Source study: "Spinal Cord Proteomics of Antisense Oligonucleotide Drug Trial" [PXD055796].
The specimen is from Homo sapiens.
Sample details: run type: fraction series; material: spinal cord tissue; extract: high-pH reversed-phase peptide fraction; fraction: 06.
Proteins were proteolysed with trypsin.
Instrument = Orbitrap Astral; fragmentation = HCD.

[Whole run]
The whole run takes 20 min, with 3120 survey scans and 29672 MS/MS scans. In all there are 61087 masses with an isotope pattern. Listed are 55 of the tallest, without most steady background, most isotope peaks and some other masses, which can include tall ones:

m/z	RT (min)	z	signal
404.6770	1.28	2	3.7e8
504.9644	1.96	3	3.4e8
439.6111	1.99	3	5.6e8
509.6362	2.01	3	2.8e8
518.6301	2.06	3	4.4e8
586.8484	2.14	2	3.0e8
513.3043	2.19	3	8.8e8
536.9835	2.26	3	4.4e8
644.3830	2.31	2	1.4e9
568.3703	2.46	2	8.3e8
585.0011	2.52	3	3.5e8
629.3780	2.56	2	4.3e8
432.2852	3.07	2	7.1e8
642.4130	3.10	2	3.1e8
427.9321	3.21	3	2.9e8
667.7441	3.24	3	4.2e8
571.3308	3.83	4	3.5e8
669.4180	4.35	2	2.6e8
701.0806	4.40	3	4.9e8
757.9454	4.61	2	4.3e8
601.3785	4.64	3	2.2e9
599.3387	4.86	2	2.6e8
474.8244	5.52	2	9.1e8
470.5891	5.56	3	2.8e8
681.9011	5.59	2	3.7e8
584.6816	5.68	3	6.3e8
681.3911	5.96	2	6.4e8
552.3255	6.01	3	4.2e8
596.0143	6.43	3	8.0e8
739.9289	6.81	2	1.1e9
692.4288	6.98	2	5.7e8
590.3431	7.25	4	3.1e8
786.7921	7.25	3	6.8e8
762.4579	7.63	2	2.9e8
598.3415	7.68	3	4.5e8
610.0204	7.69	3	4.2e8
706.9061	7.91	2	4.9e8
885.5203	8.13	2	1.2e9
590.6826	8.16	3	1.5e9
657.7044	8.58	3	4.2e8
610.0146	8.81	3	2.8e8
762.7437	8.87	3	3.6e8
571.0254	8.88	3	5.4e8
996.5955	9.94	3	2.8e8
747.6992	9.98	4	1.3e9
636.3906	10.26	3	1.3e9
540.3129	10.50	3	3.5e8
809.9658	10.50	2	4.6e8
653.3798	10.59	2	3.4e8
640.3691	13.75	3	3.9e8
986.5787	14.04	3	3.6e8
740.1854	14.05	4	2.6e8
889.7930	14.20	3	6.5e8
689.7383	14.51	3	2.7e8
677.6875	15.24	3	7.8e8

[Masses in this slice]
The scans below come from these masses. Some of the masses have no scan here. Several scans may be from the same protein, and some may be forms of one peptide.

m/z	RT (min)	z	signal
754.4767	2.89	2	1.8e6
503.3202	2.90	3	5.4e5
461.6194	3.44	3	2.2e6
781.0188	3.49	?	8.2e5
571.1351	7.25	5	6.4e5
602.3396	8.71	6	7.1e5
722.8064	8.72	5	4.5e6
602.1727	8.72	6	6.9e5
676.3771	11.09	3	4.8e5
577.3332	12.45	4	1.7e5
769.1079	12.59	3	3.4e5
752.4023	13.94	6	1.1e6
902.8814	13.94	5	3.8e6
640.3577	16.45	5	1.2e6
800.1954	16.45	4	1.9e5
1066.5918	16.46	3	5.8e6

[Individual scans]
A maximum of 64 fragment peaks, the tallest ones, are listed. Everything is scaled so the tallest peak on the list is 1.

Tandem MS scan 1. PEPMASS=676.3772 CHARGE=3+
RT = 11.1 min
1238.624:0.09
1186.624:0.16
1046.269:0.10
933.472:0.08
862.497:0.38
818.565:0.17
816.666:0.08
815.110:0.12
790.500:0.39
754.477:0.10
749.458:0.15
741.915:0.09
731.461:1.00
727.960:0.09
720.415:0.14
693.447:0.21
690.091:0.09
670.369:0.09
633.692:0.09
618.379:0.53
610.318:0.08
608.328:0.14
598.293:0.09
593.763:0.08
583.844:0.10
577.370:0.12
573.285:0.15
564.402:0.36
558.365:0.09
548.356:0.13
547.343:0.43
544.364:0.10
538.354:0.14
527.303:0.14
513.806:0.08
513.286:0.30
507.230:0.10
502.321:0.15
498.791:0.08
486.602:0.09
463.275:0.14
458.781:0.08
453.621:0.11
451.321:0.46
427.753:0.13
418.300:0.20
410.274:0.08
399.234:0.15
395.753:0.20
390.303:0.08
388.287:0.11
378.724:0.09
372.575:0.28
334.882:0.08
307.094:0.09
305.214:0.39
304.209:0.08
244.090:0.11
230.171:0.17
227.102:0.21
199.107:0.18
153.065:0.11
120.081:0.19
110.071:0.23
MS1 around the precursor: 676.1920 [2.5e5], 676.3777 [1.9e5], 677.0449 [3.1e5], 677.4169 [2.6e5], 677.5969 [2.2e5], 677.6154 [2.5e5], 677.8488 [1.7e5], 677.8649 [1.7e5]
Peak assignments:
ion	m/z
y1 +K[TMTpro]	451.32
y2 +I	564.40
y3 +E	693.45
y4 +P	790.50
y4^2	395.75
b1 +[TMTpro]-L	418.30
b2 +E	547.34
b3 +A	618.38
b4 +L	731.46
b5 +M	862.50
a1	390.30
precursor-H2O^3	670.37
cleaved tag	305.21
What it could be:
1. [TMTpro]-LEALMC[Carbamidomethyl]TNPEIK[TMTpro] (prob. 0.99)
Protein: Constitutive coactivator of peroxisome proliferator-activated receptor gamma (FAM120B, Q96EK7)

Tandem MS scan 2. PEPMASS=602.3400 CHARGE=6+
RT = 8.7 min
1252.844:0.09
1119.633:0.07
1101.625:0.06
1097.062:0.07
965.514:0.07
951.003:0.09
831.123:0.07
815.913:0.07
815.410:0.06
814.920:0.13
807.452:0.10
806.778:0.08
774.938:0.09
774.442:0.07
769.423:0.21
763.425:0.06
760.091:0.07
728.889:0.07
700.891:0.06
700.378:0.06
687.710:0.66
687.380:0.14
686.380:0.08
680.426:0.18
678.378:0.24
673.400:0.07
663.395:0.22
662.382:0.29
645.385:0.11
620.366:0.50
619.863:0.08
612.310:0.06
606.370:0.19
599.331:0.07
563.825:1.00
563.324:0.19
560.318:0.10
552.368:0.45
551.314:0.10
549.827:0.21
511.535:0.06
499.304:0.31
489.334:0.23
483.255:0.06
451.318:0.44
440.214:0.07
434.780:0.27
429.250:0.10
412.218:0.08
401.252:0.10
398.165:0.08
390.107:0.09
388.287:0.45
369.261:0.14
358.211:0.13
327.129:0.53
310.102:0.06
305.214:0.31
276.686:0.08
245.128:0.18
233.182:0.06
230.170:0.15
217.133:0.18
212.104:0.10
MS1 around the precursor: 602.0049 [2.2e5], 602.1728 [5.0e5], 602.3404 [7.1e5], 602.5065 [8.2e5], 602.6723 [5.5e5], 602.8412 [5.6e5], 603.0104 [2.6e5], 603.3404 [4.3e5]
Peak assignments:
ion	m/z
y1 +K[TMTpro]	451.32
y2 +T	552.37
y2^2	276.69
y3 +Q	680.43
y7	1119.63
y7^2	560.32
y11^2	774.44
b1^2 +[TMTpro]-K[TMTpro]	369.26
b2^2 +M	434.78
b3^2 +E	499.30
b4^2 +E	563.83
b5^2 +I	620.37
b6^2 +C[Carbamidomethyl]	700.38
b7^2 +G	728.89
b9^2 +GD	814.92
b10^3 +K[TMTpro]	687.71
b13^3 +PFL	806.78
y3-NH3	663.40
y7-H2O	1101.63
y7-H2O^2	551.31
precursor-NH3^6	599.33
int(PN)	212.10
int(PF-CO)	217.13
int(PF)	245.13
int(PND)	327.13
int(PFL)	358.21
int(C[Carbamidomethyl]GGD)	390.11
int(APND)	398.17
int(PFLA)	429.25
int(PNDL)	440.21
int(DK[TMTpro]P)	645.39
int(GGDK[TMTpro])	662.38
cleaved tag	305.21
y11^2 iso1	774.94
What it could be:
1. [TMTpro]-K[TMTpro]MEEIC[Carbamidomethyl]GGDK[TMTpro]PFLAPNDLQTK[TMTpro] isolated at M+1 (prob. 0.99)
Protein: Atlastin-1 (ATL1, Q8WXF7)

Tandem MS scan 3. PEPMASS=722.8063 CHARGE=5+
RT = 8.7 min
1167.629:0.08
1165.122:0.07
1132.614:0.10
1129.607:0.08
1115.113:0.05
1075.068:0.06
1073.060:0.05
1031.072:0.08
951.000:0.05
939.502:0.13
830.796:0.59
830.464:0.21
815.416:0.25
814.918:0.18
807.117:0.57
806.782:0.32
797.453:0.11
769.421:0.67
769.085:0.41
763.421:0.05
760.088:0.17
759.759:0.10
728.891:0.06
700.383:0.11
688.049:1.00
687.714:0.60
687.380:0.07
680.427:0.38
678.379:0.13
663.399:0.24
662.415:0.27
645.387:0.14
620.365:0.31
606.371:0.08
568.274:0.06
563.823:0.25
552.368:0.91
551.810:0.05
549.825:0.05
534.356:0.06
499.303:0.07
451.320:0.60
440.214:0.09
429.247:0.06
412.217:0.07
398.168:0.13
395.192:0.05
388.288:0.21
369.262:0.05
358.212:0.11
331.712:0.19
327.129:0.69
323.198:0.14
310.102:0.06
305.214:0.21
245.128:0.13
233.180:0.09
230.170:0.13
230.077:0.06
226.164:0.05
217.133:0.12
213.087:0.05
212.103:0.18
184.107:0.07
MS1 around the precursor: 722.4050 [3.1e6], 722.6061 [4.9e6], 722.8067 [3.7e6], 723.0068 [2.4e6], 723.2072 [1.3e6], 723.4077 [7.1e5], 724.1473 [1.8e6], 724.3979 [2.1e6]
Peak assignments:
ion	m/z
y1 +K[TMTpro]	451.32
y1^2	226.16
y2 +T	552.37
y3 +Q	680.43
b1^2 +[TMTpro]-K[TMTpro]	369.26
b3^2 +ME	499.30
b4^2 +E	563.82
b5^2 +I	620.37
b6^2 +C[Carbamidomethyl]	700.38
b7^2 +G	728.89
b9^2 +GD	814.92
b10^2 +K[TMTpro]	1031.07
b10^3	687.71
b12^3 +PF	769.09
b13^3 +L	806.78
b14^3 +A	830.46
y2-H2O	534.36
y3-H2O	662.42
y3-NH3	663.40
y3-H2O^2	331.71
y7-NH3^2	551.81
int(PN-CO)	184.11
int(PN)	212.10
int(PF-CO)	217.13
int(ND)	230.08
int(PF)	245.13
int(PND)	327.13
int(PFL)	358.21
int(APND)	398.17
int(PFLA)	429.25
int(PNDL)	440.21
int(PNDLQ)	568.27
int(DK[TMTpro]P)	645.39
cleaved tag	305.21
b10^3 iso1	688.05
b12^3 iso1	769.42
b13^3 iso1	807.12
b9^2 iso1	815.42
b14^3 iso1	830.80
What it could be:
1. [TMTpro]-K[TMTpro]MEEIC[Carbamidomethyl]GGDK[TMTpro]PFLAPNDLQTK[TMTpro] isolated at M+2 (prob. 0.99)
Protein: Atlastin-1 (ATL1, Q8WXF7)

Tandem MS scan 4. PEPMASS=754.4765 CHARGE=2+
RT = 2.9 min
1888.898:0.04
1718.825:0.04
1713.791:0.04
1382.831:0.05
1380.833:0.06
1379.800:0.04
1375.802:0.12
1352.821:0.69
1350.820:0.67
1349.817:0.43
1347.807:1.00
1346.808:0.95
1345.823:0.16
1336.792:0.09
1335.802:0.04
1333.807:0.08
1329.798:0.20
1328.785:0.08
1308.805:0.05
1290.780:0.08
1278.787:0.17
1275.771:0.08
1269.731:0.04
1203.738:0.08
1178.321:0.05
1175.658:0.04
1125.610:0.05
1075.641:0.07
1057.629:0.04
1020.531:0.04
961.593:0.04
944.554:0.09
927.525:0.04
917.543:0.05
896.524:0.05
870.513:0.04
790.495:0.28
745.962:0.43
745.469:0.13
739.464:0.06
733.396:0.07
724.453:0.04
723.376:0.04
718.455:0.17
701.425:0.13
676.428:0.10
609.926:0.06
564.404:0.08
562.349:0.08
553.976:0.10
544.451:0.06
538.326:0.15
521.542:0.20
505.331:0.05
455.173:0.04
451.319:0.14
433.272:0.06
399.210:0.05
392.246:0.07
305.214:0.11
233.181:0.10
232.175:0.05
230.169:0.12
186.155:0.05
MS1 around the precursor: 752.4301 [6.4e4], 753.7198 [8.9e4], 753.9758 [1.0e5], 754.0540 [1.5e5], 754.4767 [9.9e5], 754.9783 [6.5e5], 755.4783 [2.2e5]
Peak assignments:
ion	m/z
y1 +K[TMTpro]	451.32
y2 +L	564.40
y4 +PE	790.50
b1 +[TMTpro]-S	392.25
b2 +I	505.33
b3 +G	562.35
b4 +R	718.46
b6 +PE	944.55
b7 +L	1057.63
y3-NH3	676.43
b4-NH3	701.43
b6-NH3	927.53
precursor-H2O^2	745.47
precursor-NH3^2	745.96
cleaved tag	305.21
What it could be:
1. [TMTpro]-SIGRPELK[TMTpro] (prob. 0.98)
Protein: Pirin (PIR, O00625)

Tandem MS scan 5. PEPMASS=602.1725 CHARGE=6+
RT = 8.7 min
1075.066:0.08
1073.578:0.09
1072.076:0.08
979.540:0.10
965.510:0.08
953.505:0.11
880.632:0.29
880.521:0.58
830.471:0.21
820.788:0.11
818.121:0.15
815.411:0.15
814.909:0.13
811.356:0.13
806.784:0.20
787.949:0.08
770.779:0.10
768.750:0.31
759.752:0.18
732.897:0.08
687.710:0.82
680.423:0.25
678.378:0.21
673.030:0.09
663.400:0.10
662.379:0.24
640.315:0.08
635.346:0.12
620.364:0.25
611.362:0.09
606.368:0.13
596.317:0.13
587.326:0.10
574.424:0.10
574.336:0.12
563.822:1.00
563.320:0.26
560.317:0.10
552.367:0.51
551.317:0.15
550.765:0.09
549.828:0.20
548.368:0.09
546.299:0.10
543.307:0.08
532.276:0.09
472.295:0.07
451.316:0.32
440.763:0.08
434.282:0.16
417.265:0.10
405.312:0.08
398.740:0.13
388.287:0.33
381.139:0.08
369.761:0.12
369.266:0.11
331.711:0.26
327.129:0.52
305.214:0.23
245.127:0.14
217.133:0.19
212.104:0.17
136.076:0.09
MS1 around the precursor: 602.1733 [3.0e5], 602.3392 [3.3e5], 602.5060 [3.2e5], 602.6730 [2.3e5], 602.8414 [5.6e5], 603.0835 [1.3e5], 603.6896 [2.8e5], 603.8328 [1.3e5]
Peak assignments:
ion	m/z
y1 +K[TMTpro]	451.32
y2 +T	552.37
y3 +Q	680.42
y7^2	560.32
b1^2 +[TMTpro]-K[TMTpro]	369.27
b4^2 +MEE	563.82
b5^2 +I	620.36
b9^2	814.91
b10^3 +K[TMTpro]	687.71
b13^3 +PFL	806.78
b14^3 +A	830.47
y3-NH3	663.40
y3-H2O^2	331.71
y7-H2O^2	551.32
y8-NH3^2	587.33
b5-H2O^2	611.36
int(PND)	327.13
int(GGDK[TMTpro])	662.38
cleaved tag	305.21
b9^2 iso1	815.41
What it could be:
1. [TMTpro]-K[TMTpro]MEEIC[Carbamidomethyl]GGDK[TMTpro]PFLAPNDLQTK[TMTpro] (prob. 0.99)
Protein: Atlastin-1 (ATL1, Q8WXF7)

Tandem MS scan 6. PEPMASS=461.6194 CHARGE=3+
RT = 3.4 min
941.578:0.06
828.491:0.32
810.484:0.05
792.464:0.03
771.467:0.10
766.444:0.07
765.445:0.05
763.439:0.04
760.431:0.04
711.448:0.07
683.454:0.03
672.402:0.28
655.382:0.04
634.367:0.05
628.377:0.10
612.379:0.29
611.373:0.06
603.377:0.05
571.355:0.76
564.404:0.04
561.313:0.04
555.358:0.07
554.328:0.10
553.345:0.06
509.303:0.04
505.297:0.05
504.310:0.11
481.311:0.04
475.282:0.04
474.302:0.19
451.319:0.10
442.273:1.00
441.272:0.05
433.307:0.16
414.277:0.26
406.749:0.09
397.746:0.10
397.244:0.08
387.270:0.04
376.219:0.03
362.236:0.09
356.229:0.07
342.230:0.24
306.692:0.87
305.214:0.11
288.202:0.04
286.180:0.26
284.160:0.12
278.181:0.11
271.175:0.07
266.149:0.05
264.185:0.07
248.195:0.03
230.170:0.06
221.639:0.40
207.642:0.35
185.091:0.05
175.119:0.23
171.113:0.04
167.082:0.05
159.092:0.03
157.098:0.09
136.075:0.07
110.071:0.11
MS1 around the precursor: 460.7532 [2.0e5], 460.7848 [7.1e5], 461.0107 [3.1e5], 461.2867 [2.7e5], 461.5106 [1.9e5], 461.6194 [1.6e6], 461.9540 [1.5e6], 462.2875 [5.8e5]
Peak assignments:
ion	m/z
y1 +R	175.12
y2 +I	288.20
y3 +V	387.27
y4 +S	474.30
y5 +P	571.36
y5^2	286.18
y6 +T	672.40
y7 +V	771.47
y8 +G	828.49
y9 +L	941.58
b1 +[TMTpro]-H	442.27
b1^2	221.64
b2 +L	555.36
b2^2	278.18
b3 +G	612.38
b3^2	306.69
b4 +V	711.45
b4^2	356.23
b5^2 +T	406.75
y2-NH3	271.18
y5-H2O	553.35
y5-NH3	554.33
y6-NH3	655.38
y8-H2O	810.48
b5-H2O^2	397.75
a1	414.28
a4	683.45
int(GV)	157.10
int(PS-H2O)	167.08
int(LG)	171.11
int(PS)	185.09
int(PSV-H2O)	266.15
int(PSV)	284.16
int(PSVI)	397.24
imm H	110.07
cleaved tag	305.21
What it could be:
1. [TMTpro]-HLGVTPSVIR (prob. 0.99)
Protein: Tripeptidyl-peptidase 1 (TPP1, O14773)

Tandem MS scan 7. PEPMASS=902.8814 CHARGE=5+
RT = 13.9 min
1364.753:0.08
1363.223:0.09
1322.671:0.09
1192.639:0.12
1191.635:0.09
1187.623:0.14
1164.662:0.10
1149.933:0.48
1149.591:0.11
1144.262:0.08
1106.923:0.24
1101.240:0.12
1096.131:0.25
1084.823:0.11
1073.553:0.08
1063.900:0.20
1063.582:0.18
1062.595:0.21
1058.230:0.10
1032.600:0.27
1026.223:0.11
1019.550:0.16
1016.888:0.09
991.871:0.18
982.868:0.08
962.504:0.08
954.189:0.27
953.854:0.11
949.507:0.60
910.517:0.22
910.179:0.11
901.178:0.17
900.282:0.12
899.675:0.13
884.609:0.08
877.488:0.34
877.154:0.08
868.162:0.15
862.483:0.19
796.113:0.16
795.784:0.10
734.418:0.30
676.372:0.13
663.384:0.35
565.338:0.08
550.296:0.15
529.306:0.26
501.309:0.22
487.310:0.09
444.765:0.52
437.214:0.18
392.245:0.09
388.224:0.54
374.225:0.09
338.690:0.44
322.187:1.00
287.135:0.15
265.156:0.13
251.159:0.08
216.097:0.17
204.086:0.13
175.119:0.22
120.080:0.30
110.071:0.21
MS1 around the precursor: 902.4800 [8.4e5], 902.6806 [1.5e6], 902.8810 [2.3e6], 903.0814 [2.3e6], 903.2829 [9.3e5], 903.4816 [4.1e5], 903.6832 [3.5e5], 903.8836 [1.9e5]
Peak assignments:
ion	m/z
y1 +R	175.12
y2 +F	322.19
y3 +D	437.21
y4 +L	550.30
y5 +I	663.38
y6 +A	734.42
y7 +Q	862.48
y8 +S	949.51
y9 +I	1062.60
y10 +E	1191.64
b1 +[TMTpro]-S	392.25
b2 +H	529.31
b2^2	265.16
b3 +F	676.37
b3^2	338.69
b4^2 +V	388.22
b5^2 +L	444.77
b6^2 +I	501.31
b8^2 +AG	565.34
b13^2	877.49
b17^2	1096.13
b18^2 +H	1164.66
b19^3 +G	795.78
b21^3 +PF	877.15
b22^2 +V	1364.75
b22^3	910.18
b23^3 +M	953.85
b24^3 +N	991.87
b26^3 +TN	1063.58
b28^3 +EE	1149.59
int(NT)	216.10
int(SQA)	287.14
imm H	110.07
imm F	120.08
b19^3 iso1	796.11
b22^3 iso1	910.52
b23^3 iso1	954.19
b28^3 iso1	1149.93
y10 iso1	1192.64
What it could be:
1. [TMTpro]-SHFVLIAGEPLREPVIQHGPFVMNTNEEISQAILDFR isolated at M+2 (prob. 0.98)
Protein: Pirin (PIR, O00625)

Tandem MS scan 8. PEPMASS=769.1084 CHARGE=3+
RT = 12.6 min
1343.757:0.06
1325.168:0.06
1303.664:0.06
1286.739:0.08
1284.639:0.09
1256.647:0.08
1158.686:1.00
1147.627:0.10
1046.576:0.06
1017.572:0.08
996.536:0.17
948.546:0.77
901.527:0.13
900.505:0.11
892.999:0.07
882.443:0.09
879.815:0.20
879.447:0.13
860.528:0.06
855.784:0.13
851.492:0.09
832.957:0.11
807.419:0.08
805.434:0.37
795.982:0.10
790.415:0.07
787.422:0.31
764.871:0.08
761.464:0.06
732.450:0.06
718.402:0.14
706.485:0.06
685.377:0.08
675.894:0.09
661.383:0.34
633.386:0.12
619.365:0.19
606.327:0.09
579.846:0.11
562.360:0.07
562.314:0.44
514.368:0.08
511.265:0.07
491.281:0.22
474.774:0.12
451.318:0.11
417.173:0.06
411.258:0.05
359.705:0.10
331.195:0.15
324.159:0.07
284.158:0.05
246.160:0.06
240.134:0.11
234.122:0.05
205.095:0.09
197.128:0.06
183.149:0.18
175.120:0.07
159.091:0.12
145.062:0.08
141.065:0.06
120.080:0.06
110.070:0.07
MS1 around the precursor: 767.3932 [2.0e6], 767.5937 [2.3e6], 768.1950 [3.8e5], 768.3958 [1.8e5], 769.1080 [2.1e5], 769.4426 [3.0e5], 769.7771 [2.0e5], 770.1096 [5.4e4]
Peak assignments:
ion	m/z
y1 +R	175.12
y4 +LII	514.37
y7 +SSY	851.49
y8 +P	948.55
y8^2	474.77
y10 +PL	1158.69
y10^2	579.85
y11 +Q	1286.74
b2 +[TMTpro]-GE	491.28
b3 +A	562.31
b4 +V	661.38
b5 +G	718.40
b6 +S	805.43
b9 +ITQ	1147.63
b6-H2O	787.42
b7-H2O	900.51
a4	633.39
int(GS)	145.06
What it could be:
1. [TMTpro]-GEAVGSITQPLPSSYLIIR (prob. 0.99)
Protein: Oxysterol-binding protein-related protein 8 (OSBPL8, Q9BZF1)

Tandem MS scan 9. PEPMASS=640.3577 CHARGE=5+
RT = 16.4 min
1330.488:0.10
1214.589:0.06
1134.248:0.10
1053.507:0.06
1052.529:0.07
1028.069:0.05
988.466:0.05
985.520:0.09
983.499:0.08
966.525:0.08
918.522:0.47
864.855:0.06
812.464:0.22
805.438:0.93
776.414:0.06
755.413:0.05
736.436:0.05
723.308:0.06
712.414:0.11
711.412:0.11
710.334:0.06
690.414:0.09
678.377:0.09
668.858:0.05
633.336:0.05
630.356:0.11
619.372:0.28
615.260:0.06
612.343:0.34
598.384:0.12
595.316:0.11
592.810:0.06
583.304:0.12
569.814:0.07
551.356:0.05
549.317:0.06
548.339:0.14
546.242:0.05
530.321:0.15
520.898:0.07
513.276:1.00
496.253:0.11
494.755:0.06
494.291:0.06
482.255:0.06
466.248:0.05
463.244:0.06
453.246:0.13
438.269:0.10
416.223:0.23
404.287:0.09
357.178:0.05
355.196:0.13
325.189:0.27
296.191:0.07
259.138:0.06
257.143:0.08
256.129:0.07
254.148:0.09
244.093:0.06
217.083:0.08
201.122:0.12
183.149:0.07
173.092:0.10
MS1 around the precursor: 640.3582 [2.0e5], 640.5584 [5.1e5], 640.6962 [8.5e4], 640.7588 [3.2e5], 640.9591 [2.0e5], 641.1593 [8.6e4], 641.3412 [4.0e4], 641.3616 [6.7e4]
Peak assignments:
ion	m/z
y4	416.22
y5 +P	513.28
y5^2	257.14
y6 +V	612.34
y7 +V	711.41
y8 +T	812.46
y11^2 +LTA	549.32
b1 +[TMTpro]-V	404.29
b3 +GS	548.34
b4 +A	619.37
b5 +A	690.41
b6 +D	805.44
b7 +I	918.52
y5-NH3	496.25
y6-NH3	595.32
y10-H2O	966.53
b3-H2O	530.32
int(TA)	173.09
int(IS)	201.12
int(SE)	217.08
int(PIN)	325.19
int(IPIN)	438.27
What it could be:
1. [TMTpro]-VGSAADIPINISETDLSLLTATVVPPSGR (prob. 0.90)
Protein: Filamin-A (FLNA, P21333)

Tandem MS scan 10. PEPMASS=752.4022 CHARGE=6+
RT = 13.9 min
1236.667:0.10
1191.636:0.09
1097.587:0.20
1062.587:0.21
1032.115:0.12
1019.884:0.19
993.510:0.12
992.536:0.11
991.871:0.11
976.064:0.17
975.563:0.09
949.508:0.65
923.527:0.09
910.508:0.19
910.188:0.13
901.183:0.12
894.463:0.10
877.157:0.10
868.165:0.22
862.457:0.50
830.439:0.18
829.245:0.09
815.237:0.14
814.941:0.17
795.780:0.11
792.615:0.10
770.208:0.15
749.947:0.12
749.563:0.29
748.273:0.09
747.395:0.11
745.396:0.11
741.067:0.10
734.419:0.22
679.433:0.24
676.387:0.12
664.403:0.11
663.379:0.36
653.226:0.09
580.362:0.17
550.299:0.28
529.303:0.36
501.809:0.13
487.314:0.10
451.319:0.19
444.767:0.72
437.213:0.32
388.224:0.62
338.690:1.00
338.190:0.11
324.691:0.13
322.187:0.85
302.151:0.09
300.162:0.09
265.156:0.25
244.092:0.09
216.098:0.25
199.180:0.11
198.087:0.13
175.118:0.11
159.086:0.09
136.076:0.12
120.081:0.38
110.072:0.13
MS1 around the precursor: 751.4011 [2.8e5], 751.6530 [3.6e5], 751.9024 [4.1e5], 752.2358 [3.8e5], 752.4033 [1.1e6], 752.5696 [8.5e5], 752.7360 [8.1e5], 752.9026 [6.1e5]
Peak assignments:
ion	m/z
y1 +R	175.12
y2 +F	322.19
y3 +D	437.21
y4 +L	550.30
y5 +I	663.38
y6 +A	734.42
y8 +SQ	949.51
y9 +I	1062.59
y10 +E	1191.64
b2 +[TMTpro]-SH	529.30
b2^2	265.16
b3^2 +F	338.69
b4^2 +V	388.22
b5^2 +L	444.77
b15^2	975.56
b19^3	795.78
b21^3 +PF	877.16
b24^3 +VMN	991.87
int(NT-H2O)	198.09
int(NT)	216.10
int(NE)	244.09
int(GPF)	302.15
imm H	110.07
imm F	120.08
b15^2 iso1	976.06
What it could be:
1. [TMTpro]-SHFVLIAGEPLREPVIQHGPFVMNTNEEISQAILDFR isolated at M+1 (prob. 0.98)
Protein: Pirin (PIR, O00625)

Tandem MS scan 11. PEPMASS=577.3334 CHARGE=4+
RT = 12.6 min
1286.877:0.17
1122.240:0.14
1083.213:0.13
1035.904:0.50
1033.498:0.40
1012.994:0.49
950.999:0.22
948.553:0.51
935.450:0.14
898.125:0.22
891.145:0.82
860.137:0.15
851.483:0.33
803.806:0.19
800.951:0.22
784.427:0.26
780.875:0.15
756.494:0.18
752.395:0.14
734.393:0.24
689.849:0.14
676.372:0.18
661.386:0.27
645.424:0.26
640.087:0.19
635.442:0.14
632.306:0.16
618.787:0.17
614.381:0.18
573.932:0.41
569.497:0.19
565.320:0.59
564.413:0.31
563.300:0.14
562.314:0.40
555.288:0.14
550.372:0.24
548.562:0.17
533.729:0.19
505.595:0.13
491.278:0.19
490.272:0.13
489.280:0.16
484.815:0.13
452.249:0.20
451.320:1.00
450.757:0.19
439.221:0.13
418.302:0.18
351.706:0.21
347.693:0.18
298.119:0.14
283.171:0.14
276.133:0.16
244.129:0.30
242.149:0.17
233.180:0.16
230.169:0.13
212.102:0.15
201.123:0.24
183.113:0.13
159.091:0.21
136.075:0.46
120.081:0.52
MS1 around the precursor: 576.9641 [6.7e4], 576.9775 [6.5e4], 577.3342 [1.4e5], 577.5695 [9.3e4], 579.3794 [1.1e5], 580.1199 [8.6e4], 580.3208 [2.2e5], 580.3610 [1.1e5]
Peak assignments:
ion	m/z
y7	851.48
y8 +P	948.55
b2 +[TMTpro]-GE	491.28
b3 +A	562.31
b4 +V	661.39
imm Y	136.08
What it could be:
1. [TMTpro]-GEAVGSITQPLPSSYLIIR isolated at M+1 (prob. 0.50)
Protein: Oxysterol-binding protein-related protein 8 (OSBPL8, Q9BZF1), if the peptide is right

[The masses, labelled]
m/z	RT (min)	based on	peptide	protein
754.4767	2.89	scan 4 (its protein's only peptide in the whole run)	[TMTpro]-SIGRPELK[TMTpro]	PIR (rests on one peptide)
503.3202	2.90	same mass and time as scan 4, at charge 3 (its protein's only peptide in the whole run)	[TMTpro]-SIGRPELK[TMTpro]	PIR (rests on one peptide)
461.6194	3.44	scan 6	[TMTpro]-HLGVTPSVIR	TPP1
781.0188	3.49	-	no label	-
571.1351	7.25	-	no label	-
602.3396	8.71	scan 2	[TMTpro]-K[TMTpro]MEEIC[Carbamidomethyl]GGDK[TMTpro]PFLAPNDLQTK[TMTpro] isolated at M+1	ATL1
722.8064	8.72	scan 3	[TMTpro]-K[TMTpro]MEEIC[Carbamidomethyl]GGDK[TMTpro]PFLAPNDLQTK[TMTpro] isolated at M+2	ATL1
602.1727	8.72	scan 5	[TMTpro]-K[TMTpro]MEEIC[Carbamidomethyl]GGDK[TMTpro]PFLAPNDLQTK[TMTpro]	ATL1
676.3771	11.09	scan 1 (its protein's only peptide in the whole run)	[TMTpro]-LEALMC[Carbamidomethyl]TNPEIK[TMTpro]	FAM120B (rests on one peptide)
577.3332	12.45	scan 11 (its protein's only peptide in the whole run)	[TMTpro]-GEAVGSITQPLPSSYLIIR isolated at M+1 (only a guess)	OSBPL8, if the peptide is right (rests on one peptide)
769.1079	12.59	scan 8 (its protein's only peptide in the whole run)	[TMTpro]-GEAVGSITQPLPSSYLIIR	OSBPL8 (rests on one peptide)
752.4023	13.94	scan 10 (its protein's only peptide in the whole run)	[TMTpro]-SHFVLIAGEPLREPVIQHGPFVMNTNEEISQAILDFR isolated at M+1	PIR (rests on one peptide)
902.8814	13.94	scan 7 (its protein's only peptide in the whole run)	[TMTpro]-SHFVLIAGEPLREPVIQHGPFVMNTNEEISQAILDFR isolated at M+2	PIR (rests on one peptide)
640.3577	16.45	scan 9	[TMTpro]-VGSAADIPINISETDLSLLTATVVPPSGR	FLNA
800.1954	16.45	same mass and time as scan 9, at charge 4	[TMTpro]-VGSAADIPINISETDLSLLTATVVPPSGR	FLNA
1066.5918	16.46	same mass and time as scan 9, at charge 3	[TMTpro]-VGSAADIPINISETDLSLLTATVVPPSGR	FLNA

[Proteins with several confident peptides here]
- Scans 4, 7 and 10: 2 peptides of Pirin (PIR, O00625). These scans cover residues 27-34 and 236-272 of its 290 residues.